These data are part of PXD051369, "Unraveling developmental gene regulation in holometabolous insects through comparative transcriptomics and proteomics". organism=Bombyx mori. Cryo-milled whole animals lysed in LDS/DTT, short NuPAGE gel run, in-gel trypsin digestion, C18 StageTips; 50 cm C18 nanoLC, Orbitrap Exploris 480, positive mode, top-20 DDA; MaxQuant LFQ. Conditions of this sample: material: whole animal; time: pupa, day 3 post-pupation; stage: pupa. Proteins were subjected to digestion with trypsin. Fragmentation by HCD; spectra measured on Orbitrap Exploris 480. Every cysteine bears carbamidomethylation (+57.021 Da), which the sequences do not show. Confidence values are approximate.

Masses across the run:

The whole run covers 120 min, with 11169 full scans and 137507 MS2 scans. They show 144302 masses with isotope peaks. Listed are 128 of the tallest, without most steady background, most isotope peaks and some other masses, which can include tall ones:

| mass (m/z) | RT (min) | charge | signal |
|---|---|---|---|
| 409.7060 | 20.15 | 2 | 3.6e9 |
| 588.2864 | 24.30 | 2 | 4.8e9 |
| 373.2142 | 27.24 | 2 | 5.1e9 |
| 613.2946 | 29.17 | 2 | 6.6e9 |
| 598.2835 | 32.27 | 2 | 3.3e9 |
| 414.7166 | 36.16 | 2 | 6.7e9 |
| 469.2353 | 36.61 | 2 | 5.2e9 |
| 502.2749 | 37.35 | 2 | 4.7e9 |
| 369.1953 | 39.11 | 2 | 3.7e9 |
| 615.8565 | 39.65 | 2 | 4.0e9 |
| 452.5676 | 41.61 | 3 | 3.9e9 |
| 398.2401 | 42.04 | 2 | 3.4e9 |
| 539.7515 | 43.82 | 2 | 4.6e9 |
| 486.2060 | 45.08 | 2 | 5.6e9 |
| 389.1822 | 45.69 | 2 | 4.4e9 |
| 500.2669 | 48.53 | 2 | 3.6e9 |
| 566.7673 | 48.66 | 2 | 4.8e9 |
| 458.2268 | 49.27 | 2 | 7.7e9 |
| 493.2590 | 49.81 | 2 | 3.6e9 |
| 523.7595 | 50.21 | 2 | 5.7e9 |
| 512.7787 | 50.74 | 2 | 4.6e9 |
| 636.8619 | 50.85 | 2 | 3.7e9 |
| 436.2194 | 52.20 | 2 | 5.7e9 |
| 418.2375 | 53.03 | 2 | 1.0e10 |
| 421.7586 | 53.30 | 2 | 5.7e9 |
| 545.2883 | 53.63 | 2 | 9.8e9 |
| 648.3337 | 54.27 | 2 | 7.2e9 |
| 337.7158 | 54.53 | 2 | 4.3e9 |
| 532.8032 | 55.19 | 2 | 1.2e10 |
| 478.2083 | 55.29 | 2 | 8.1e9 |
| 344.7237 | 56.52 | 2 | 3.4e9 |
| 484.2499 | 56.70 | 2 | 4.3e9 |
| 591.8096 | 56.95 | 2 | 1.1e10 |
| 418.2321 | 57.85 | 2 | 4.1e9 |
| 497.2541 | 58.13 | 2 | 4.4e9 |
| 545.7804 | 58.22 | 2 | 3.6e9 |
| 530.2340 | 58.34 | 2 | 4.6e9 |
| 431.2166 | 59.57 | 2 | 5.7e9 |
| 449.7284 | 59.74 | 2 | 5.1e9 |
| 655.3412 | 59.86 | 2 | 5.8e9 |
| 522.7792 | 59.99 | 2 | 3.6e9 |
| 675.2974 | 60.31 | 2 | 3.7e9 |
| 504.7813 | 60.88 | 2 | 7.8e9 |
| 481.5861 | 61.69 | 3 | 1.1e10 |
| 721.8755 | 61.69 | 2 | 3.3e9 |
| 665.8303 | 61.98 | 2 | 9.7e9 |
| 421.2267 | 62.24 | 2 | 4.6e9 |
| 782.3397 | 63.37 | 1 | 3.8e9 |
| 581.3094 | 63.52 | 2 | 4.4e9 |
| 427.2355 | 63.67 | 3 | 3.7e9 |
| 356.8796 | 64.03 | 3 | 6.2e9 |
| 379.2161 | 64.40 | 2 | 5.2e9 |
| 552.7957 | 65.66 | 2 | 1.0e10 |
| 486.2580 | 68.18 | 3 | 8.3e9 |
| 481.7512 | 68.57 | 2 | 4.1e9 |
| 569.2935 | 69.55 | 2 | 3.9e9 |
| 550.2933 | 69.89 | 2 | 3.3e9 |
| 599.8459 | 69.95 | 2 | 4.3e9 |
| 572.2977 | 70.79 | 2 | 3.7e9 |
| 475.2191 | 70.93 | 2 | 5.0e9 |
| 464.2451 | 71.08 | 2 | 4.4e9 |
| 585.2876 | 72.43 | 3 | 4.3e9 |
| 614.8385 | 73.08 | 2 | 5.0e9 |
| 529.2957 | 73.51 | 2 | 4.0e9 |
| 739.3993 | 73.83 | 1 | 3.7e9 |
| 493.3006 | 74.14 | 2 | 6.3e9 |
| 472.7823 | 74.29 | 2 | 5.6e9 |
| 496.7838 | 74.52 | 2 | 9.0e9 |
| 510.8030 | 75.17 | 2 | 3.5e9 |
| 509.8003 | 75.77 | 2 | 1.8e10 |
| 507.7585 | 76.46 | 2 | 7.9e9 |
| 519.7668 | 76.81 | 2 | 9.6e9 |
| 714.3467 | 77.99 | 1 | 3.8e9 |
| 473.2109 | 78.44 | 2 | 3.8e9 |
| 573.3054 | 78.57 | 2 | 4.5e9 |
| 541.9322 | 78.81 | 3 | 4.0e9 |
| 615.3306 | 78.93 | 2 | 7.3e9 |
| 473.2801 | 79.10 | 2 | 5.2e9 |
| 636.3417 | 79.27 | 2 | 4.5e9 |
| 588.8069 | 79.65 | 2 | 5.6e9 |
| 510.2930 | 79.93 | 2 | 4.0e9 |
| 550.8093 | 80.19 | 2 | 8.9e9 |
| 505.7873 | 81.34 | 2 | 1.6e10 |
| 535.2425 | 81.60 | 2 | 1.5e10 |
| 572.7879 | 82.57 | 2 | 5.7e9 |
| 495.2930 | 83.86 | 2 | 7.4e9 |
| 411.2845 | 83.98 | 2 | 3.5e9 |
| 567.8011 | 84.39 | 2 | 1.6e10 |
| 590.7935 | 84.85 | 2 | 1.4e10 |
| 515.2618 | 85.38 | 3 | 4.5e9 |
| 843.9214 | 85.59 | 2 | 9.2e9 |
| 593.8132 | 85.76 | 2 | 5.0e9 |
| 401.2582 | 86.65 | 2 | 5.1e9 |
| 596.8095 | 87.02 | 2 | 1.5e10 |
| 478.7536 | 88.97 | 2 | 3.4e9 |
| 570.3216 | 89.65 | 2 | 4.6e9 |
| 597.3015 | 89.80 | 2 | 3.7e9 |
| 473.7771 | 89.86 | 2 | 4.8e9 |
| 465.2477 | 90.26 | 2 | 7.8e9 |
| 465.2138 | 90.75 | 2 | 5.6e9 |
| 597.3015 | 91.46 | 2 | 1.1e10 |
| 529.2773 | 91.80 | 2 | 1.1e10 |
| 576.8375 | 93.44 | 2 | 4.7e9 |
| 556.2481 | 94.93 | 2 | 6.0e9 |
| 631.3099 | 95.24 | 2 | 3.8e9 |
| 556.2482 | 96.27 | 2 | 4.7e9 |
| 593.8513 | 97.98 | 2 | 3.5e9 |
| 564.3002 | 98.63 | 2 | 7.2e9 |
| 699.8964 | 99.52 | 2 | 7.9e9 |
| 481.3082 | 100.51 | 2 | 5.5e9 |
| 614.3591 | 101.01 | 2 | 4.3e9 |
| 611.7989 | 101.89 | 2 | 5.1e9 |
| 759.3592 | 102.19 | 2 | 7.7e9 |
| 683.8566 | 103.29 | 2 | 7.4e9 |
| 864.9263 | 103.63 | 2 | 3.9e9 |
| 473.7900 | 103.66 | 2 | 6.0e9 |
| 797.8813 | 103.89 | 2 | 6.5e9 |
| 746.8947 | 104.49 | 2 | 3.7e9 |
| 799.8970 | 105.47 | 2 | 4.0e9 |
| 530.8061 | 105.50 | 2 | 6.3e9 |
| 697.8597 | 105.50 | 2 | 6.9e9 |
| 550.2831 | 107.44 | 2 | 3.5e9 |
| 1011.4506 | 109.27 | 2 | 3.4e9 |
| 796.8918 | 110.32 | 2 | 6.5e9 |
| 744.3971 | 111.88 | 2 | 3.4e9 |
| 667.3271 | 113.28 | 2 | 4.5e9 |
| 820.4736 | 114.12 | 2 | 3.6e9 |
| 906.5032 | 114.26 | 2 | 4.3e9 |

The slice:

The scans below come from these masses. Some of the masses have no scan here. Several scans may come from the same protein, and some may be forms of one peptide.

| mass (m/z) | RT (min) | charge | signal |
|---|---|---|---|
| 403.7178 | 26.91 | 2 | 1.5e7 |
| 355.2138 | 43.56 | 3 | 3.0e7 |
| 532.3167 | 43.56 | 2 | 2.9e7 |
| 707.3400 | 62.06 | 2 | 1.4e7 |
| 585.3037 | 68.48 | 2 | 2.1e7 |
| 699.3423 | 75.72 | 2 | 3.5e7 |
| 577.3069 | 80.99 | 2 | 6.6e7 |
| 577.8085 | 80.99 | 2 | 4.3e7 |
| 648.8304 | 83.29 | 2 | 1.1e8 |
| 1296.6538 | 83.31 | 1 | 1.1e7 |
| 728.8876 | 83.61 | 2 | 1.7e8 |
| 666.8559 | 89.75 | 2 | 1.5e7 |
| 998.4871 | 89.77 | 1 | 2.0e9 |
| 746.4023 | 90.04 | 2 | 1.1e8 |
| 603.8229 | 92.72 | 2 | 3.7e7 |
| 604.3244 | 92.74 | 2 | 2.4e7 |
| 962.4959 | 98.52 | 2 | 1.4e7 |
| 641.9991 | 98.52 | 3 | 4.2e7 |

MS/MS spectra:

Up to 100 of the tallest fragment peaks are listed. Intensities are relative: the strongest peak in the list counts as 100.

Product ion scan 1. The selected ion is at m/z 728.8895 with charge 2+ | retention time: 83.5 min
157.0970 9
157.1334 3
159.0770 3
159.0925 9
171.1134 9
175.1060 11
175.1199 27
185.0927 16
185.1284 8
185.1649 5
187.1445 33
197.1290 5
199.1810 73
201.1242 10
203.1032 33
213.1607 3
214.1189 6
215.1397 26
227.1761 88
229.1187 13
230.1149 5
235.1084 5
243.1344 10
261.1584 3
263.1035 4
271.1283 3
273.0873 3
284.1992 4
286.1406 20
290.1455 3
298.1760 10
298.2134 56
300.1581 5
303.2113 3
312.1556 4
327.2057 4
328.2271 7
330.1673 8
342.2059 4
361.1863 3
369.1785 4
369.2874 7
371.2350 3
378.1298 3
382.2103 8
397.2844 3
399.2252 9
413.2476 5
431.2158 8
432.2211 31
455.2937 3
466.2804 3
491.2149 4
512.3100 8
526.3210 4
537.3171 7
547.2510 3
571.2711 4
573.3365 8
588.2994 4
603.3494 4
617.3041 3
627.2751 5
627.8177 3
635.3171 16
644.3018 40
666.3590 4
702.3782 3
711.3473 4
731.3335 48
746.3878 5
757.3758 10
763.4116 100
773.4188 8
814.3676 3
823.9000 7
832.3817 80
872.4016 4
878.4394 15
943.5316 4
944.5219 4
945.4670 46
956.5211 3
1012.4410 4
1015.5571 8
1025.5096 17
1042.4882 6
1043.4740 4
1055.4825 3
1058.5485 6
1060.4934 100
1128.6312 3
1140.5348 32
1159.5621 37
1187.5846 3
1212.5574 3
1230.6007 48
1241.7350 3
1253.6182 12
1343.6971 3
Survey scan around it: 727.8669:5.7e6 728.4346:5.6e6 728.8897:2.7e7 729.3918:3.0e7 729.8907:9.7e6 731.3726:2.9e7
Fragment matches: 157.0970 SP-CO internal, 157.1334 LA-CO internal, 171.1134 AV internal, 175.1199 y1, 185.0927 SP internal, 185.1284 LA internal, 187.1445 LT-CO internal, 197.1290 LT-H2O internal, 199.1810 a2, 201.1242 DL-CO internal, 215.1397 LT internal, 227.1761 b2, 229.1187 DL internal, 284.1992 LAV internal, 286.1406 AVD internal, 290.1455 y2, 298.2134 b3, 312.1556 DLT-H2O internal, 330.1673 DLT internal, 361.1863 y3, 369.2874 a4, 397.2844 b4, 399.2252 LAVD internal, 432.2211 y4, 512.3100 b5, 547.2510 y5, 627.2751 y6-NH3, 644.3018 y6, 731.3335 y7, 814.3676 y8-H2O, 832.3817 y8, 945.4670 y9, 1042.4882 y10-H2O, 1043.4740 y10-NH3, 1060.4934 y10, 1159.5621 y11, 1230.6007 y12
Potential peptides:
* LLAVDLTSPDAADR (99%)
Protein: NAD-dependent epimerase/dehydratase domain-containing protein (101738995, A0A8R1WKB9)

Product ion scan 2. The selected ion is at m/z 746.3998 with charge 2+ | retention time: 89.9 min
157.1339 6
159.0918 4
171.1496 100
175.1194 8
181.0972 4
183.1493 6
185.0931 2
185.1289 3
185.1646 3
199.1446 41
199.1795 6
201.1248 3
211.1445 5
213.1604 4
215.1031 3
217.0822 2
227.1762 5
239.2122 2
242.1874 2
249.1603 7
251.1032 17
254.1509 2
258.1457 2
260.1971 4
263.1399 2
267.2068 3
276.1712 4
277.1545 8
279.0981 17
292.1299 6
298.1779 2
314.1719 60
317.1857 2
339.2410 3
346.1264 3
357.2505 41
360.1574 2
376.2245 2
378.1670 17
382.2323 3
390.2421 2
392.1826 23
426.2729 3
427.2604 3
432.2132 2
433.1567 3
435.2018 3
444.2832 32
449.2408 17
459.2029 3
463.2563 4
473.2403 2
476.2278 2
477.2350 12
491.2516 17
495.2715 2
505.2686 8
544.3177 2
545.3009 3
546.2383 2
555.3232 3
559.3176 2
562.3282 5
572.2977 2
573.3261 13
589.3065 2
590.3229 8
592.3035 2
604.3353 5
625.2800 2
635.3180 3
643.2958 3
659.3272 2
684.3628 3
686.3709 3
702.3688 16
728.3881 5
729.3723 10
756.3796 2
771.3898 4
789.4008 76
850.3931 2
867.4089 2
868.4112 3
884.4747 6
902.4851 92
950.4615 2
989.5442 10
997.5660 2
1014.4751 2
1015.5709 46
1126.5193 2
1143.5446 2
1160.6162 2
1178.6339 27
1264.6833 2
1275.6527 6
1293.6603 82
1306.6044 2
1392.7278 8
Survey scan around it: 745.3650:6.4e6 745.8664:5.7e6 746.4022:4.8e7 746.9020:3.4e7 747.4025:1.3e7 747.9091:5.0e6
Fragment matches: 171.1496 a2, 183.1493 PI-CO internal, 185.0931 SP internal, 199.1446 b2, 199.1795 LL-CO internal, 201.1248 LS internal, 211.1445 PI internal, 215.1031 VD internal, 217.0822 SE internal, 227.1762 LL internal, 242.1874 y2-H2O, 249.1603 YL-CO internal, 251.1032 DY-CO internal, 260.1971 y2, 277.1545 YL internal, 279.0981 DY internal, 298.1779 SPI internal, 314.1719 b3, 339.2410 y3-H2O, 346.1264 SEE internal, 357.2505 y3, 378.1670 VDY internal, 390.2421 YLL internal, 392.1826 DYL internal, 426.2729 y4-H2O, 427.2604 y4-NH3, 433.1567 SEES internal, 444.2832 y4, 449.2408 a4, 477.2350 b4, 491.2516 VDYL internal, 505.2686 DYLL internal, 562.3282 a5, 573.3261 y5, 590.3229 b5, 684.3628 y6-H2O, 702.3688 y6, 771.3898 y7-H2O, 789.4008 y7, 884.4747 y8-H2O, 902.4851 y8, 997.5660 y9-H2O, 1015.5709 y9, 1160.6162 y10-H2O, 1178.6339 y10, 1275.6527 y11-H2O, 1293.6603 y11, 1392.7278 y12
Potential peptides:
* VVDYLLSEESPIK (99%)
Protein: NAD-dependent epimerase/dehydratase domain-containing protein (101738995, A0A8R1WKB9)

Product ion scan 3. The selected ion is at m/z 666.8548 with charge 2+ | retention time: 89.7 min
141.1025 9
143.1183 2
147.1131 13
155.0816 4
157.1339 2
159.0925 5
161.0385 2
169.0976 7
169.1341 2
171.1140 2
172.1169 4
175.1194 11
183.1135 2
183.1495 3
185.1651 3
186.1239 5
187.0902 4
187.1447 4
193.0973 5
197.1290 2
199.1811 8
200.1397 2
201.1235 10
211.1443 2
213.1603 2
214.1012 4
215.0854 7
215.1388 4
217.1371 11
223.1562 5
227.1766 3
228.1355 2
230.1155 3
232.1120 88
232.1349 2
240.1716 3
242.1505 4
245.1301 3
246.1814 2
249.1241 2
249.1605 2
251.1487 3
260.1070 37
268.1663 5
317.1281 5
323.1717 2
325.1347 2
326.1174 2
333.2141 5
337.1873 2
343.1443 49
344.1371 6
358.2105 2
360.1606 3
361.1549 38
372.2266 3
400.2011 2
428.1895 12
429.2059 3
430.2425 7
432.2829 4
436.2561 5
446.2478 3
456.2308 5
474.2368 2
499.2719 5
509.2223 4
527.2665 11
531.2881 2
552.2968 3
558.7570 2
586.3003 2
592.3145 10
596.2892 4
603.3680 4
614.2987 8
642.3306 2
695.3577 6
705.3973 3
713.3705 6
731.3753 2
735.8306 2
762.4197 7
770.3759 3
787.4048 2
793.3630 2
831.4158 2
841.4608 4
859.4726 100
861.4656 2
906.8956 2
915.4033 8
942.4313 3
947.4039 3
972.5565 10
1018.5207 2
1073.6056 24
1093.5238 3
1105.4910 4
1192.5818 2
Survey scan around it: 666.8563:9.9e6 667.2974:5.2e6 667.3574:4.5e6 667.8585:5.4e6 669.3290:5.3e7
Fragment matches: 143.1183 GI-CO internal, 147.1131 y1, 155.0816 PG internal, 171.1140 GI internal, 183.1135 VT-H2O internal, 183.1495 LP-CO internal, 187.1447 TL-CO internal, 197.1290 TL-H2O internal, 201.1235 VT internal, 211.1443 LP internal, 215.1388 TL internal, 232.1120 a2, 246.1814 y2, 260.1070 b2, 268.1663 LPG internal, 333.2141 y3, 343.1443 b3-H2O, 361.1549 b3, 430.2425 y8(2+), 432.2829 y4, 446.2478 a4, 456.2308 b4-H2O, 474.2368 b4, 527.2665 PGICV internal, 592.3145 y5, 614.2987 PGICVS internal, 705.3973 y6, 762.4197 y7, 841.4608 y8-H2O, 859.4726 y8, 972.5565 y9, 1073.6056 y10
Potential peptides:
* CVTLPGICVSVK (99%)
Protein: NAD-dependent epimerase/dehydratase domain-containing protein (101738995, A0A8R1WKB9)

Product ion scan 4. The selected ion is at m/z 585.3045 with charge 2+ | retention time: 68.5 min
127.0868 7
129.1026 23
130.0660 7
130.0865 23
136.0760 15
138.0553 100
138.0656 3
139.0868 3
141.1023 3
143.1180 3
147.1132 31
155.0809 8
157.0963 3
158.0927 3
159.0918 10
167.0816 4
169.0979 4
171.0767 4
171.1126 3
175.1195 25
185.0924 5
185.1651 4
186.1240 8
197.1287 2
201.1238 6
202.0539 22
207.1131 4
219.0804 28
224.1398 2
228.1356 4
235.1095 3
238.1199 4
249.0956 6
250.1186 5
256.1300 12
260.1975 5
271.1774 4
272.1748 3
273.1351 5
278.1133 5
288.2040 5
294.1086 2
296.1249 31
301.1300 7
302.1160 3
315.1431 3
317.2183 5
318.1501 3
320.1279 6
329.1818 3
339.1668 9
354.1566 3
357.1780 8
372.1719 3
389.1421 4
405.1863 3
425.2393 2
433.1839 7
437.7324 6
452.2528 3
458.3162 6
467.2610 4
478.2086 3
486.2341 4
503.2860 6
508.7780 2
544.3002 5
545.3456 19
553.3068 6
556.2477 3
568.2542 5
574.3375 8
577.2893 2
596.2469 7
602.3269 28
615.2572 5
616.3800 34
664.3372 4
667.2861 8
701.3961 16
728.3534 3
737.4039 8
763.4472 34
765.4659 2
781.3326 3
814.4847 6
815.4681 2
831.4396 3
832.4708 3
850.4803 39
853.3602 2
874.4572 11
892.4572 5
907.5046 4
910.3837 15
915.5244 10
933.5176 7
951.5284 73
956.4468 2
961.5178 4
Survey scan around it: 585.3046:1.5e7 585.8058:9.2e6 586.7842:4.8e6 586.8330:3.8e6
Fragment matches: 155.0809 b2-CH4SO, 158.0927 y1-NH3, 175.1195 y1, 219.0804 b2, 256.1300 b3-CH4SO, 271.1774 y2-NH3, 288.2040 y2, 302.1160 b3-H2O, 320.1279 b3, 329.1818 ASGI internal, 467.2610 y9-H2O(2+), 545.3456 y5, 553.3068 precursor-CH4SO(2+), 616.3800 y6, 763.4472 y7, 832.4708 y8-H2O, 850.4803 y8, 933.5176 y9-H2O, 951.5284 y9
Potential peptides:
* AM(+15.99)TSFASGIIR (99%)
Protein: NAD-dependent epimerase/dehydratase domain-containing protein (101738995, A0A8R1WKB9)

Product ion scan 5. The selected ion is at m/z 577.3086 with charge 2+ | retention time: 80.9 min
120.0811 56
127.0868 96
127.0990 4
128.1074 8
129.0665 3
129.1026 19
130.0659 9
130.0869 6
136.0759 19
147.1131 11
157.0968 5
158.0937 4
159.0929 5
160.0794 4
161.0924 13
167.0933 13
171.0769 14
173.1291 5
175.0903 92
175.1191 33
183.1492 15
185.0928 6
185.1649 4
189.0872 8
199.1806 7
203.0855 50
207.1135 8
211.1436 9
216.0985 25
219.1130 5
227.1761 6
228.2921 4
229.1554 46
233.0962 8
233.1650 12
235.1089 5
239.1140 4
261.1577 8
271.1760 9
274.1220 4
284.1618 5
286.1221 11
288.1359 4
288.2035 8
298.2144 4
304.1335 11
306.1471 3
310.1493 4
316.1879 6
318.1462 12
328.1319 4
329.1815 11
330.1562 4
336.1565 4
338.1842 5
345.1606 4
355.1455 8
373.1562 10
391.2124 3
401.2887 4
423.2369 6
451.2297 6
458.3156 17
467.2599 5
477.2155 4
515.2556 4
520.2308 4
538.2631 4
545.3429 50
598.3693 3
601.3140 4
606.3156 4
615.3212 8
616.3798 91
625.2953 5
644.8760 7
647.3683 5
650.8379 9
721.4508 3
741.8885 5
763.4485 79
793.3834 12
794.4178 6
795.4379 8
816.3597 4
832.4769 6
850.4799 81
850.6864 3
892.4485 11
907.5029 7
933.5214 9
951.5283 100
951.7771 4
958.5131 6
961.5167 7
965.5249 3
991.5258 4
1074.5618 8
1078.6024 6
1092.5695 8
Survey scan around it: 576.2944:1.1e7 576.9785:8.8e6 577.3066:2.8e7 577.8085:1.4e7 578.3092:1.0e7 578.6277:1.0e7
Against scan 4, the neutral mass is about 15.99 Da lighter. The peaks in common include that scan's y1, y2, y5, y6, y7, y8 and y9. Moved by the same mass: that scan's b2 to 203.0855, b3 to 304.1335.
Fragment matches: 120.0811 F immonium, 158.0937 y1-NH3, 161.0924 TS-CO internal, 171.0769 TS-H2O internal, 175.0903 a2, 175.1191 y1, 189.0872 TS internal, 199.1806 II-CO internal, 203.0855 b2, 207.1135 SF-CO internal, 216.0985 ASG internal, 219.1130 FA internal, 227.1761 II internal, 233.0962 MT internal, 235.1089 SF internal, 271.1760 y2-NH3, 286.1221 b3-H2O, 288.1359 SFA-H2O internal, 288.2035 y2, 304.1335 b3, 306.1471 SFA internal, 318.1462 TSF-H2O internal, 329.1815 ASGI internal, 336.1565 TSF internal, 373.1562 b4-H2O, 401.2887 y3, 467.2599 y9-H2O(2+), 545.3429 y5, 598.3693 y6-H2O, 616.3798 y6, 763.4485 y7, 832.4769 y8-H2O, 850.4799 y8, 933.5214 y9-H2O, 951.5283 y9
Potential peptides:
* AMTSFASGIIR (99%)
Protein: NAD-dependent epimerase/dehydratase domain-containing protein (101738995, A0A8R1WKB9)

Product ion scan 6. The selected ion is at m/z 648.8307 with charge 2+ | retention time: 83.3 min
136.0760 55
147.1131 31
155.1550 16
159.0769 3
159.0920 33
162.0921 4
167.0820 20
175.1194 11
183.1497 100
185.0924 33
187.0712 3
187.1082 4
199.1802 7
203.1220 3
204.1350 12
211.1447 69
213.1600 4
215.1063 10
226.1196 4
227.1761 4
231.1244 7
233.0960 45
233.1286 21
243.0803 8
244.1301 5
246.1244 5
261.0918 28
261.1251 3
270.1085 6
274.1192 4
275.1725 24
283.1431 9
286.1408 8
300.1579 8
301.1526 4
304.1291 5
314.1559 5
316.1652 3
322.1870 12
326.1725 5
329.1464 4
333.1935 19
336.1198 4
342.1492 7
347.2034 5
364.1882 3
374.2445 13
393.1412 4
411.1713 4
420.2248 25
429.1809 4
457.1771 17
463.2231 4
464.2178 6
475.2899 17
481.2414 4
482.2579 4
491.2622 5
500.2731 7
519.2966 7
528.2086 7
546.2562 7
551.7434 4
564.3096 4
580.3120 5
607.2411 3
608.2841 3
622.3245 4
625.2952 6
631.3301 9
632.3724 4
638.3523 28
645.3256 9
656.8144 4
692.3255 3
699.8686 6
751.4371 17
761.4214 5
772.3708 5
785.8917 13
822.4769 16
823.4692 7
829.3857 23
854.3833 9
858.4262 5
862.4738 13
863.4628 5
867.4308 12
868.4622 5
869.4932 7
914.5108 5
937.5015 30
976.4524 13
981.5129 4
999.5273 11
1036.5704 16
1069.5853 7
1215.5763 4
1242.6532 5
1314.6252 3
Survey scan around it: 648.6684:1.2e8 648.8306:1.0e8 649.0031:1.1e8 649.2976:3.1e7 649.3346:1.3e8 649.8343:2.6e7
Fragment matches: 136.0760 Y immonium, 147.1131 y1, 187.1082 y2-NH3, 204.1350 y2, 233.0960 a2, 243.0803 b2-H2O, 261.0918 b2, 275.1725 y3, 286.1408 VDA internal, 300.1579 DAL internal, 342.1492 b3-H2O, 364.1882 YTV internal, 374.2445 y4, 457.1771 b4-H2O, 463.2231 DALY internal, 475.2899 y5, 528.2086 b5-H2O, 638.3523 y6, 751.4371 y7, 822.4769 y8, 937.5015 y9, 1036.5704 y10
Potential peptides:
* EMVDALYTVAGK (99%)
Protein: NAD-dependent epimerase/dehydratase domain-containing protein (101738995, A0A8R1WKB9)
Probably co-isolated: ASYFGFYDTAR, charge 2, m/z 649.30; its peaks: 159.0769 b2, 175.1194 y1, 347.2034 y3, 625.2952 y5, 772.3708 y6, 829.3857 y7, 976.4524 y8

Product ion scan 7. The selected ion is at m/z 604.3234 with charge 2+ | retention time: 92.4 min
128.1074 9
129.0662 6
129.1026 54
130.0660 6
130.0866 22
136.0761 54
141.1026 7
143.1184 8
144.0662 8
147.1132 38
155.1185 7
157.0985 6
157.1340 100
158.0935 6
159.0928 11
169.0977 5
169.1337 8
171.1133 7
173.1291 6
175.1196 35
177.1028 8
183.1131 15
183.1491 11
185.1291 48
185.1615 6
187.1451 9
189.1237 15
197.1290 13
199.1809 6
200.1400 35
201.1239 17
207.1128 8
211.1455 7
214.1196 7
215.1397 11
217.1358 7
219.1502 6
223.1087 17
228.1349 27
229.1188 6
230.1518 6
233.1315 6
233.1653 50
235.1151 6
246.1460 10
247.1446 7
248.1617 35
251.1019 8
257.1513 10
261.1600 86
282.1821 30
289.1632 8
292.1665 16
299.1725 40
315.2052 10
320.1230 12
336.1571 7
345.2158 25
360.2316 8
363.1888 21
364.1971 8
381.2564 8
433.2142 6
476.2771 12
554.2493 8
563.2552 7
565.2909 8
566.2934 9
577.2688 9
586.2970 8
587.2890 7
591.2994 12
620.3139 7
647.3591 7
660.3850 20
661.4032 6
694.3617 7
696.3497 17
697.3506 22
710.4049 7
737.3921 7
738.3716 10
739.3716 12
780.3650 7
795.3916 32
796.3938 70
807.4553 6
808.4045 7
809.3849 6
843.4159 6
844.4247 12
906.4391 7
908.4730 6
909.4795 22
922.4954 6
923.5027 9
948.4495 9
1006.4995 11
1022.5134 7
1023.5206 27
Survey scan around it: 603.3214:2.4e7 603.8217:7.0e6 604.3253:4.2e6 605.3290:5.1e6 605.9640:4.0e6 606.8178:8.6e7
Fragment matches: 129.1026 y1-H2O, 130.0866 y1-NH3, 147.1132 y1, 157.1340 a2, 185.1291 b2, 230.1518 y2-H2O, 248.1617 y2, 299.1725 b3, 320.1230 GFD internal, 363.1888 y3, 476.2771 y4, 591.2994 y5, 738.3716 y6, 739.3716 y6 iso1, 795.3916 y7, 796.3938 y7 iso1, 908.4730 y8, 909.4795 y8 iso1, 1022.5134 y9, 1023.5206 y9 iso1
Potential peptides:
* ALNLGFDIDTK as its M+1 isotope (99%)
Protein: NAD-dependent epimerase/dehydratase domain-containing protein (101738995, A0A8R1WKB9)

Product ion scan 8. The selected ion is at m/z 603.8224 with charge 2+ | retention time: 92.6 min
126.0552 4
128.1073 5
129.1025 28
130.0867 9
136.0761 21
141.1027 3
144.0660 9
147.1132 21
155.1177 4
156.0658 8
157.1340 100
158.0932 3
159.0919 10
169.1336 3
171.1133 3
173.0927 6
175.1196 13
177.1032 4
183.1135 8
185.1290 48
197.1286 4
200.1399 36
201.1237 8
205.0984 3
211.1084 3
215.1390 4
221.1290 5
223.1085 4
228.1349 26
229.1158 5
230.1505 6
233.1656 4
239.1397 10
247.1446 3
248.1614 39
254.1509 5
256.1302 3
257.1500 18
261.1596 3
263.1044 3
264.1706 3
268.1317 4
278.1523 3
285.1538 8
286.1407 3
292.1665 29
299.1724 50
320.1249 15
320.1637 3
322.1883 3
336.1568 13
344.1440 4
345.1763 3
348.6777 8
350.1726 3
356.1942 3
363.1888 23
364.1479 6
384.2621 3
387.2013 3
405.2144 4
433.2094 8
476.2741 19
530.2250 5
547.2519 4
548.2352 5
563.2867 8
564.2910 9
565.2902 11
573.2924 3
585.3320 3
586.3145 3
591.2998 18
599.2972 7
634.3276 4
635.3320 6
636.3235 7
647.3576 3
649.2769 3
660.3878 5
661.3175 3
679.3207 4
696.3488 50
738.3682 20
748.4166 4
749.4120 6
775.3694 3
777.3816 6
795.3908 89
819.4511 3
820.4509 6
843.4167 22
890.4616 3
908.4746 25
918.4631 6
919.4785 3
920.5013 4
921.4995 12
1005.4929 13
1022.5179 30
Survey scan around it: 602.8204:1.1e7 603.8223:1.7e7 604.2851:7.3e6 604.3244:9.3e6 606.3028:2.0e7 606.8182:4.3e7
Fragment matches: 129.1025 y1-H2O, 130.0867 y1-NH3, 147.1132 y1, 157.1340 a2, 171.1133 LG internal, 177.1032 GF-CO internal, 185.1290 b2, 200.1399 LN-CO internal, 205.0984 GF internal, 228.1349 LN internal, 230.1505 y2-H2O, 248.1614 y2, 263.1044 FD internal, 299.1724 b3, 320.1249 GFD internal, 344.1440 DID internal, 345.1763 y3-H2O, 363.1888 y3, 433.2094 LGFD internal, 476.2741 y4, 573.2924 y5-H2O, 591.2998 y5, 738.3682 y6, 777.3816 y7-H2O, 795.3908 y7, 890.4616 y8-H2O, 908.4746 y8, 1005.4929 y9-NH3, 1022.5179 y9
Potential peptides:
* ALNLGFDIDTK (99%)
Protein: NAD-dependent epimerase/dehydratase domain-containing protein (101738995, A0A8R1WKB9)

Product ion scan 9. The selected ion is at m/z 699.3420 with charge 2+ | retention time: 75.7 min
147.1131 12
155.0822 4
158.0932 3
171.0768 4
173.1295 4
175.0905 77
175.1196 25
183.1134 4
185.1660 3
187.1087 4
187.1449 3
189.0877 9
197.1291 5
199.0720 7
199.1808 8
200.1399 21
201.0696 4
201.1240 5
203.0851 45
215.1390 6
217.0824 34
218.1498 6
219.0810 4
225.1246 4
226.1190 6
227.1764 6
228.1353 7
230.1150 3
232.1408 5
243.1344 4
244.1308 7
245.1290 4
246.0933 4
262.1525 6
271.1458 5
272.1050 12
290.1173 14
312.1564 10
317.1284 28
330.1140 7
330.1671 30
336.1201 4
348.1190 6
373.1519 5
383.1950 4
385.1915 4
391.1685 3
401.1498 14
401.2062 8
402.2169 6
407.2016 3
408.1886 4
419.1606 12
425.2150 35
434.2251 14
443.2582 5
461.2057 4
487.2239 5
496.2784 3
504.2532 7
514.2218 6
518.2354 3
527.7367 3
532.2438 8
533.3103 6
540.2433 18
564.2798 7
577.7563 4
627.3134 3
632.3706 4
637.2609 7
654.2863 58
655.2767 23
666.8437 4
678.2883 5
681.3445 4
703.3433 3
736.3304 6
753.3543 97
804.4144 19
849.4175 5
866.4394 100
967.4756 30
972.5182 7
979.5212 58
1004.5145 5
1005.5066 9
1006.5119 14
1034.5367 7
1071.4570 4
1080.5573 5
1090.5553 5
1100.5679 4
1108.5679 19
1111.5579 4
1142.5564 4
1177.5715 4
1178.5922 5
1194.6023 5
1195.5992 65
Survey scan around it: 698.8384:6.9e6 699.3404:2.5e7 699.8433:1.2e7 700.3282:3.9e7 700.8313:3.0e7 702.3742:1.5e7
Fragment matches: 158.0932 y1-NH3, 175.0905 a2, 175.1196 y1, 189.0877 SE-CO internal, 199.0720 SE-H2O internal, 199.1808 LL-CO internal, 201.0696 MS-H2O internal, 203.0851 b2, 215.1390 EL-CO internal, 217.0824 SE internal, 219.0810 MS internal, 225.1246 EL-H2O internal, 227.1764 LL internal, 243.1344 EL internal, 262.1525 y2, 272.1050 b3-H2O, 290.1173 b3, 312.1564 SEL-H2O internal, 330.1671 SEL internal, 391.1685 a4, 401.1498 b4-H2O, 407.2016 y3-H2O, 408.1886 y3-NH3, 419.1606 b4, 425.2150 y3, 461.2057 MSEL internal, 504.2532 a5, 532.2438 b5, 540.2433 y4, 627.3134 b6-H2O, 637.2609 y5-NH3, 654.2863 y5, 736.3304 y6-NH3, 753.3543 y6, 849.4175 y7-NH3, 866.4394 y7, 979.5212 y8, 1090.5553 y9-H2O, 1108.5679 y9, 1195.5992 y10
Potential peptides:
* AMSELLVNDYSR (99%)
Protein: NAD-dependent epimerase/dehydratase domain-containing protein (101738995, A0A8R1WKB9)

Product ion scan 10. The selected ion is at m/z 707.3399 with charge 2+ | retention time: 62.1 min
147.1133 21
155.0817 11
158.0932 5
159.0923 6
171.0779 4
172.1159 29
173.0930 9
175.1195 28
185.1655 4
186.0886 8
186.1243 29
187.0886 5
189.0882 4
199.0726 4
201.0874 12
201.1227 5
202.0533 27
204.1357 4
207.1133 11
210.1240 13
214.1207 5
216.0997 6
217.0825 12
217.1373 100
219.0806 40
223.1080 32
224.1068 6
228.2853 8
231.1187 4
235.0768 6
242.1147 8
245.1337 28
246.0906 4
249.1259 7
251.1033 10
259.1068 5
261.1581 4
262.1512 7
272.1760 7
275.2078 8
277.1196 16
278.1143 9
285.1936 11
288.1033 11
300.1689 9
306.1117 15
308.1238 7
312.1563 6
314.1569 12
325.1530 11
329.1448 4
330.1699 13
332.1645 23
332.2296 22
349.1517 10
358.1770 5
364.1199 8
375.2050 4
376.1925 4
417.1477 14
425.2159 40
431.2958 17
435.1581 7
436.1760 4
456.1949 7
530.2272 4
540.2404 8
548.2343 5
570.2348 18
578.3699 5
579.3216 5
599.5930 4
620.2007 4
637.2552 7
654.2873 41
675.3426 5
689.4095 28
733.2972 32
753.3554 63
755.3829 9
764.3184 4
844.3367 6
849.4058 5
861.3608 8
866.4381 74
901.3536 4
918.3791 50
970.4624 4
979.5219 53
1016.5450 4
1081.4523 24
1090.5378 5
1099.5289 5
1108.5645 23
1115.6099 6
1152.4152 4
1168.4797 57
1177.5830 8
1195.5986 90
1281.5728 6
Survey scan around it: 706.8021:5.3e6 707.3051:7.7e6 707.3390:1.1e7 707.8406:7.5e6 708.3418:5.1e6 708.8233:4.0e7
Relative to scan 9, this peptide measures about 16.00 Da heavier. The peaks in common include scan 9's y3, y4, y5, y6, y7, y8, y9 and y10. Moved by the same mass: scan 9's b2 to 219.0806, b3 to 306.1117, b4 to 435.1581, b5 to 548.2343.
Fragment matches: 155.0817 b2-CH4SO, 158.0932 y1-NH3, 175.1195 y1, 219.0806 b2, 242.1147 b3-CH4SO, 262.1512 y2, 278.1143 a3, 288.1033 b3-H2O, 306.1117 b3, 329.1448 VND internal, 364.1199 M(+15.99)SE internal, 417.1477 b4-H2O, 425.2159 y3, 435.1581 b4, 530.2272 b5-H2O, 540.2404 y4, 548.2343 b5, 637.2552 y5-NH3, 654.2873 y5, 675.3426 precursor-CH4SO(2+), 753.3554 y6, 849.4058 y7-NH3, 866.4381 y7, 979.5219 y8, 1108.5645 y9, 1177.5830 y10-H2O, 1195.5986 y10
Potential peptides:
* AM(+15.99)SELLVNDYSR (99%)
Protein: NAD-dependent epimerase/dehydratase domain-containing protein (101738995, A0A8R1WKB9)

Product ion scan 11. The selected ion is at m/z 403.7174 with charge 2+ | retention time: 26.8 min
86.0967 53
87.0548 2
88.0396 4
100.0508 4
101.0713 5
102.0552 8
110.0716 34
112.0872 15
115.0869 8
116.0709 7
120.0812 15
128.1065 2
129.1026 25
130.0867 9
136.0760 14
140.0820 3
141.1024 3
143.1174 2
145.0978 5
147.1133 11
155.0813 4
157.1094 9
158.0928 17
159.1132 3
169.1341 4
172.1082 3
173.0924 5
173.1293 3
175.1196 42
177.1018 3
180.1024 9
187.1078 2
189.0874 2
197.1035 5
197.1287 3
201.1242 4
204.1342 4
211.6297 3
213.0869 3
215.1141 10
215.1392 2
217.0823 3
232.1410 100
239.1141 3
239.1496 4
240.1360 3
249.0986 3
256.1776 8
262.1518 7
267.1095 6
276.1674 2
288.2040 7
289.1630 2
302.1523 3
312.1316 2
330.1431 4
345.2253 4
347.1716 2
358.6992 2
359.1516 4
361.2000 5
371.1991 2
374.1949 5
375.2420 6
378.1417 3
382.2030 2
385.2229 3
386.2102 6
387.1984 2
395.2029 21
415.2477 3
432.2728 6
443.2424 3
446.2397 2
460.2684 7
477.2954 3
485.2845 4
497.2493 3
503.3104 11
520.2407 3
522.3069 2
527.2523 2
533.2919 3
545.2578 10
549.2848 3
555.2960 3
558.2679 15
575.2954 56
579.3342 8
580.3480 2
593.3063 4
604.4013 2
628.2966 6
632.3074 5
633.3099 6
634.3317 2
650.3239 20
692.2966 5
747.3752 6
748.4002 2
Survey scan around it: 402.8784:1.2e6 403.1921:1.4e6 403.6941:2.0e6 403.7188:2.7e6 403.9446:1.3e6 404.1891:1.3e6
Fragment matches: 88.0396 D immonium, 112.0872 R-NH3 immonium, 120.0812 F immonium, 157.1094 y1-H2O, 158.0928 y1-NH3, 175.1196 y1, 197.1035 b2-NH3, 215.1141 y2-NH3, 232.1410 y2, 330.1431 y3-NH3, 347.1716 y3, 361.2000 b3, 395.2029 precursor-NH3(2+), 432.2728 a4, 443.2424 b4-NH3, 446.2397 y4, 460.2684 b4, 558.2679 b5-NH3, 575.2954 b5, 593.3063 y5, 650.3239 y6
Potential peptides:
* RGFVDGR (99%)
Protein: NAD-dependent epimerase/dehydratase domain-containing protein (101738995, A0A8R1WKB9)

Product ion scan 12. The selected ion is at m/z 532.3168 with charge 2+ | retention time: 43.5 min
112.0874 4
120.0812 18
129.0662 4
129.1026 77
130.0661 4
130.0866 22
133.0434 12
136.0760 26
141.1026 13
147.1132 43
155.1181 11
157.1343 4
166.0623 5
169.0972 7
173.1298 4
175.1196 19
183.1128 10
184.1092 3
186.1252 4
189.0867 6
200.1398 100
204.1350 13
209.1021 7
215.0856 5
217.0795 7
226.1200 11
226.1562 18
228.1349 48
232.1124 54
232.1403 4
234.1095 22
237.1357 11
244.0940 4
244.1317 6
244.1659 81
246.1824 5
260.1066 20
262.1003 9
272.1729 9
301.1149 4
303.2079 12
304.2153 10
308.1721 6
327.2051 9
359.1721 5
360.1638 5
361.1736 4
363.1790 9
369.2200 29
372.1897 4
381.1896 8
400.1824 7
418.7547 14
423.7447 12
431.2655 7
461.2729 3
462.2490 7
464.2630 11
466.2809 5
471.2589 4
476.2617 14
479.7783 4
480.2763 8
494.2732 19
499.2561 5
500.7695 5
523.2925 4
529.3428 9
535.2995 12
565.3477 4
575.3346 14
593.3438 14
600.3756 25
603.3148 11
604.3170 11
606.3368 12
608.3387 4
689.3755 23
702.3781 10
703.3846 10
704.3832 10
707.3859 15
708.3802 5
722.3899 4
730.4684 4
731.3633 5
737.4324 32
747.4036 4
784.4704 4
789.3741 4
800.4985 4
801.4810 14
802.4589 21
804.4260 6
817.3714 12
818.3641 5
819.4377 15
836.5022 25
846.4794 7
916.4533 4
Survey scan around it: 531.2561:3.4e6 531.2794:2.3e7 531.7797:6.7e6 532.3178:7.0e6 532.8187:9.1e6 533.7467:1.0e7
Fragment matches: 129.1026 y1-H2O, 130.0866 y1-NH3, 147.1132 y1, 200.1398 a2, 209.1021 HA internal, 226.1200 AAT-H2O internal, 226.1562 y2-H2O, 228.1349 b2, 237.1357 VH internal, 244.1317 AAT internal, 244.1659 y2, 308.1721 VHA internal, 327.2051 b3, 369.2200 y7(2+), 381.1896 HAAT internal, 418.7547 y8(2+), 464.2630 b4, 535.2995 b5, 600.3756 y6, 606.3368 b6, 689.3755 b7-H2O, 707.3859 b7, 737.4324 y7, 802.4589 b8-H2O, 836.5022 y8
Potential peptides:
* NIVHAATLPK (99%)
Protein: NAD-dependent epimerase/dehydratase domain-containing protein (101738995, A0A8R1WKB9)

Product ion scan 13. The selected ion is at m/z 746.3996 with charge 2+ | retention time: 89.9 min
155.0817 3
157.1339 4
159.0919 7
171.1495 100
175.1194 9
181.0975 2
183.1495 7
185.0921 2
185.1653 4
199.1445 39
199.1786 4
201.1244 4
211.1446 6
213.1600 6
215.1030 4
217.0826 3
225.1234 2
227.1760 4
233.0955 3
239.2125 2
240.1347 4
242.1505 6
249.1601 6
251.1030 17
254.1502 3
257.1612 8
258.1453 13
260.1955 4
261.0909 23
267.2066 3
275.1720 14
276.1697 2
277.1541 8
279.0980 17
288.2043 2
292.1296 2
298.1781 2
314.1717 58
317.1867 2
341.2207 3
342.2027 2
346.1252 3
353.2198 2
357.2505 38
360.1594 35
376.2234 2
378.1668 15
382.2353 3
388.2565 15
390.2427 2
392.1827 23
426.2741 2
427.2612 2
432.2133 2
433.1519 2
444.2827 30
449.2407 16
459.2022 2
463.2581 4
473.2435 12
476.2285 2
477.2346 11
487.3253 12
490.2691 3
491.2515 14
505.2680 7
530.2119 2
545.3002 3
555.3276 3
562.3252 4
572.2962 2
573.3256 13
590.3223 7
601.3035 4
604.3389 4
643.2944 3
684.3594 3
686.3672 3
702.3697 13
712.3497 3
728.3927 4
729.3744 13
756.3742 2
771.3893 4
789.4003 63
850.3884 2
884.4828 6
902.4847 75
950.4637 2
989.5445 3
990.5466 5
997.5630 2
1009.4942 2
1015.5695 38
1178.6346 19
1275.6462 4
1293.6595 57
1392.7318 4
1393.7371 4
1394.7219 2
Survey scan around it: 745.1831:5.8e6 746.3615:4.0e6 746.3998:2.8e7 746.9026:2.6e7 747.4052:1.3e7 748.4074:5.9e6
Same precursor as scan 2 and at about the same time. Recurring here: scan 2's y5, y6, y7, y8, y9, y10, y11 and y12.
Fragment matches: 171.1495 a2, 183.1495 PI-CO internal, 185.0921 SP internal, 199.1445 b2, 201.1244 LS internal, 211.1446 PI internal, 215.1030 VD internal, 217.0826 SE internal, 227.1760 LL internal, 249.1601 YL-CO internal, 251.1030 DY-CO internal, 260.1955 y2, 277.1541 YL internal, 279.0980 DY internal, 298.1781 SPI internal, 314.1717 b3, 346.1252 SEE internal, 357.2505 y3, 378.1668 VDY internal, 390.2427 YLL internal, 392.1827 DYL internal, 426.2741 y4-H2O, 444.2827 y4, 449.2407 a4, 477.2346 b4, 491.2515 VDYL internal, 505.2680 DYLL internal, 562.3252 a5, 573.3256 y5, 590.3223 b5, 684.3594 y6-H2O, 702.3697 y6, 771.3893 y7-H2O, 789.4003 y7, 884.4828 y8-H2O, 902.4847 y8, 997.5630 y9-H2O, 1015.5695 y9, 1178.6346 y10, 1275.6462 y11-H2O, 1293.6595 y11, 1392.7318 y12, 1393.7371 y12 iso1
Potential peptides:
* VVDYLLSEESPIK (99%)
Protein: NAD-dependent epimerase/dehydratase domain-containing protein (101738995, A0A8R1WKB9)

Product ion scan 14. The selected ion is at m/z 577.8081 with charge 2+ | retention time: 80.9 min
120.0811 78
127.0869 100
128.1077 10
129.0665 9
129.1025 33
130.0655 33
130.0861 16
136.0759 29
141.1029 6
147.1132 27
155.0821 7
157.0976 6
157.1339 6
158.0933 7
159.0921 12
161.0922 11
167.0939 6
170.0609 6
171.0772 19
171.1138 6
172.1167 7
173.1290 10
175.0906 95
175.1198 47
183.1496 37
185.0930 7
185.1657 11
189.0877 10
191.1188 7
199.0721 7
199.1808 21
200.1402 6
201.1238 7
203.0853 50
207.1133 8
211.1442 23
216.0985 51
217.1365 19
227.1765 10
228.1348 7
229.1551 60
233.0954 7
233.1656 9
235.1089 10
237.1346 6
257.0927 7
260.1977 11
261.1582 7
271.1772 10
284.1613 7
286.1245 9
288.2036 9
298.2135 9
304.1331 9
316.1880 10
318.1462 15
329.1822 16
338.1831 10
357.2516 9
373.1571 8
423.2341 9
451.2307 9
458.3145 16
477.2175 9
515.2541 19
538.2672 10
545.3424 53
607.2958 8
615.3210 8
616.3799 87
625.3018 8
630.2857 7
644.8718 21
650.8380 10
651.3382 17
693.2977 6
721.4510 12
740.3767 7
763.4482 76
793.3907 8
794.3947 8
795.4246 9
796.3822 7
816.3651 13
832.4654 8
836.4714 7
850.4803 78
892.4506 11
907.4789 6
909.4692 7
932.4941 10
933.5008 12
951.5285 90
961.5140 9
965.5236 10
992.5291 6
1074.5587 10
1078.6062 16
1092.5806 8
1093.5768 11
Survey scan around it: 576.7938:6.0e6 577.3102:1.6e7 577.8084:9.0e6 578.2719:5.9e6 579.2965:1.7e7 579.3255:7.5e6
Fragment matches: 120.0811 F immonium, 158.0933 y1-NH3, 161.0922 TS-CO internal, 171.0772 TS-H2O internal, 171.1138 GI internal, 175.0906 a2, 175.1198 y1, 189.0877 TS internal, 199.1808 II-CO internal, 203.0853 b2, 207.1133 SF-CO internal, 216.0985 ASG internal, 227.1765 II internal, 233.0954 MT internal, 235.1089 SF internal, 271.1772 y2-NH3, 286.1245 b3-H2O, 288.2036 y2, 304.1331 b3, 329.1822 ASGI internal, 373.1571 b4-H2O, 458.3145 y4, 545.3424 y5, 616.3799 y6, 763.4482 y7, 832.4654 y8-H2O, 850.4803 y8, 951.5285 y9
Potential peptides:
* AMTSFASGIIR as its M+1 isotope (99%)
Protein: NAD-dependent epimerase/dehydratase domain-containing protein (101738995, A0A8R1WKB9)

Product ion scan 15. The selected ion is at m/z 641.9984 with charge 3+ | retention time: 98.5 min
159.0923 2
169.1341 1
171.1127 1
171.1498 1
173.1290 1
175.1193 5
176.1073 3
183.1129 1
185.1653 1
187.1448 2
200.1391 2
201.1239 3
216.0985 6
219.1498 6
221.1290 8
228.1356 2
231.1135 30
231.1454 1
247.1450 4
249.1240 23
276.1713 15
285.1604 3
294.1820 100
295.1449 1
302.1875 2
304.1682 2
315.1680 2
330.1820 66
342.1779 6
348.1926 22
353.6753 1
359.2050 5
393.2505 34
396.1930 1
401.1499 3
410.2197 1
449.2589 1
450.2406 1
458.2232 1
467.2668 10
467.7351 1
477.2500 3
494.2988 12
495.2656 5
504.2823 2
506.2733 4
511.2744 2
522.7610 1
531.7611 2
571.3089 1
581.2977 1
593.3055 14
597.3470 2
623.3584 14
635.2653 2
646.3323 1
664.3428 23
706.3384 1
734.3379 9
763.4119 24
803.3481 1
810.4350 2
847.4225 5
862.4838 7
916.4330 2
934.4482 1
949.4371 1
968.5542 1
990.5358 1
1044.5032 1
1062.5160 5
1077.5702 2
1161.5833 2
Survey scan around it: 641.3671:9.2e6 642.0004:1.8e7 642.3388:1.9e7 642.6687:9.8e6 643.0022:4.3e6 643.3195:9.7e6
Fragment matches: 175.1193 y1, 249.1240 a2, 315.1680 SQV internal, 342.1779 y3-NH3, 359.2050 y3, 458.2232 KDDV internal, 467.7351 b8(2+), 506.2733 y4, 531.7611 b9(2+), 581.2977 b10(2+), 593.3055 y5, 635.2653 b5, 646.3323 y6-H2O, 664.3428 y6, 706.3384 a6, 734.3379 b6, 763.4119 y7, 847.4225 b7, 862.4838 y8, 934.4482 b8, 990.5358 y9, 1044.5032 b9-H2O, 1062.5160 b9, 1077.5702 y10, 1161.5833 b10
Potential peptides:
* FEKDDVISQVVASFPSR (99%)
Protein: NAD-dependent epimerase/dehydratase domain-containing protein (101738995, A0A8R1WKB9)

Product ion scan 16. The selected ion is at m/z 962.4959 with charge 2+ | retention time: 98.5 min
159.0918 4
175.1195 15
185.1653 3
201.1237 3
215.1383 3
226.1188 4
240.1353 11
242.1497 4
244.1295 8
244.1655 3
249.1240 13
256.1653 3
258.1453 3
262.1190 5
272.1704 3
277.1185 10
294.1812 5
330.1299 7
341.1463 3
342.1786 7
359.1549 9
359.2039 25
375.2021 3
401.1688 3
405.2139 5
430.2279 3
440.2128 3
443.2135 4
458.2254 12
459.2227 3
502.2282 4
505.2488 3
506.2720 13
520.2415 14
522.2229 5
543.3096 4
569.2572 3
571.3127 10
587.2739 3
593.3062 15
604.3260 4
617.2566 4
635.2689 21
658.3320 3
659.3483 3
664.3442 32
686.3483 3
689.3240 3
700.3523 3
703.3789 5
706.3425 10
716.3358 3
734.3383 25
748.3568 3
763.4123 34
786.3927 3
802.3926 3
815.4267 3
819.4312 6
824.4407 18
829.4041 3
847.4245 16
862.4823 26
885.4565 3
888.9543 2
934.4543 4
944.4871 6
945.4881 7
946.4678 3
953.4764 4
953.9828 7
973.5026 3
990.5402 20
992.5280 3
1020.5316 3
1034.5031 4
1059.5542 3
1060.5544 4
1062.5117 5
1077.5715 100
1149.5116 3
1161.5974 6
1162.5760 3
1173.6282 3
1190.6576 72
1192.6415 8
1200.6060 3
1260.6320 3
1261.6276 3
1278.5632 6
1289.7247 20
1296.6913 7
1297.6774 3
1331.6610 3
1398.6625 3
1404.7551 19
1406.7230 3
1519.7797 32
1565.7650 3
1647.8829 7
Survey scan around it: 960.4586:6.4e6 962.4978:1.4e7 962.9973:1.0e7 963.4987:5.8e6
Same neutral mass as scan 15, at another charge and at about the same time. Recurring here: scan 15's y3, y4, y5, y6, y7, y8, y9 and y10.
Fragment matches: 175.1195 y1, 201.1237 IS internal, 240.1353 EK-H2O internal, 244.1295 KD internal, 249.1240 a2, 258.1453 EK internal, 277.1185 b2, 330.1299 DDV internal, 342.1786 y3-NH3, 359.1549 KDD internal, 359.2039 y3, 405.2139 b3, 443.2135 DDVI internal, 458.2254 KDDV internal, 502.2282 b4-H2O, 506.2720 y4, 520.2415 b4, 593.3062 y5, 617.2566 b5-H2O, 635.2689 b5, 664.3442 y6, 706.3425 a6, 734.3383 b6, 763.4123 y7, 819.4312 a7, 824.4407 y15(2+), 829.4041 b7-H2O, 847.4245 b7, 862.4823 y8, 888.9543 y16(2+), 934.4543 b8, 953.9828 precursor-NH3(2+), 990.5402 y9, 1059.5542 y10-H2O, 1060.5544 y10-NH3, 1062.5117 b9, 1077.5715 y10, 1173.6282 y11-NH3, 1190.6576 y11, 1289.7247 y12, 1404.7551 y13, 1519.7797 y14, 1647.8829 y15
Potential peptides:
* FEKDDVISQVVASFPSR (99%)
Protein: NAD-dependent epimerase/dehydratase domain-containing protein (101738995, A0A8R1WKB9)

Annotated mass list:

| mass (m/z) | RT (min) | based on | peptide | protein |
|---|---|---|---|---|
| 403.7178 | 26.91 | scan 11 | RGFVDGR | NAD-dependent epimerase/dehydratase domain-containing protein (A0A8R1WKB9) |
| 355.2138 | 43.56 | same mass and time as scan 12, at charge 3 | NIVHAATLPK | NAD-dependent epimerase/dehydratase domain-containing protein (A0A8R1WKB9) |
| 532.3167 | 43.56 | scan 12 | NIVHAATLPK | NAD-dependent epimerase/dehydratase domain-containing protein (A0A8R1WKB9) |
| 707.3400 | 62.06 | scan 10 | AM(+15.99)SELLVNDYSR | NAD-dependent epimerase/dehydratase domain-containing protein (A0A8R1WKB9) |
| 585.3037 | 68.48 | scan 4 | AM(+15.99)TSFASGIIR | NAD-dependent epimerase/dehydratase domain-containing protein (A0A8R1WKB9) |
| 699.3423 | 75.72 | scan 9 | AMSELLVNDYSR | NAD-dependent epimerase/dehydratase domain-containing protein (A0A8R1WKB9) |
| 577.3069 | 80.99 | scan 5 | AMTSFASGIIR | NAD-dependent epimerase/dehydratase domain-containing protein (A0A8R1WKB9) |
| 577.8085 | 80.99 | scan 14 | AMTSFASGIIR as its M+1 isotope | NAD-dependent epimerase/dehydratase domain-containing protein (A0A8R1WKB9) |
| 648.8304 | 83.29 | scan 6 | EMVDALYTVAGK | NAD-dependent epimerase/dehydratase domain-containing protein (A0A8R1WKB9) |
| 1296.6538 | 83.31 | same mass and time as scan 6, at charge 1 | EMVDALYTVAGK | NAD-dependent epimerase/dehydratase domain-containing protein (A0A8R1WKB9) |
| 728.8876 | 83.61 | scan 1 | LLAVDLTSPDAADR | NAD-dependent epimerase/dehydratase domain-containing protein (A0A8R1WKB9) |
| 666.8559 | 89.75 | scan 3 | CVTLPGICVSVK | NAD-dependent epimerase/dehydratase domain-containing protein (A0A8R1WKB9) |
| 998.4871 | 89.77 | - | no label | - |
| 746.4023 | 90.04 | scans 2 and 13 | VVDYLLSEESPIK | NAD-dependent epimerase/dehydratase domain-containing protein (A0A8R1WKB9) |
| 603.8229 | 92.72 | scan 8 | ALNLGFDIDTK | NAD-dependent epimerase/dehydratase domain-containing protein (A0A8R1WKB9) |
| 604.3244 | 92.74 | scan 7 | ALNLGFDIDTK as its M+1 isotope | NAD-dependent epimerase/dehydratase domain-containing protein (A0A8R1WKB9) |
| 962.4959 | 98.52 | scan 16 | FEKDDVISQVVASFPSR | NAD-dependent epimerase/dehydratase domain-containing protein (A0A8R1WKB9) |
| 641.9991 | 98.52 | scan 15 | FEKDDVISQVVASFPSR | NAD-dependent epimerase/dehydratase domain-containing protein (A0A8R1WKB9) |

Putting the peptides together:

- Scans 1, 2, 3, 4, 5, 6, 7, 8, 9, 10, 11, 12, 13, 14, 15 and 16: 10 peptides of NAD-dependent epimerase/dehydratase domain-containing protein (101738995, A0A8R1WKB9). These scans cover residues 16-28, 50-63, 148-166, 183-193, 222-231, 239-262, 270-286 and 292-302 of its 318 residues.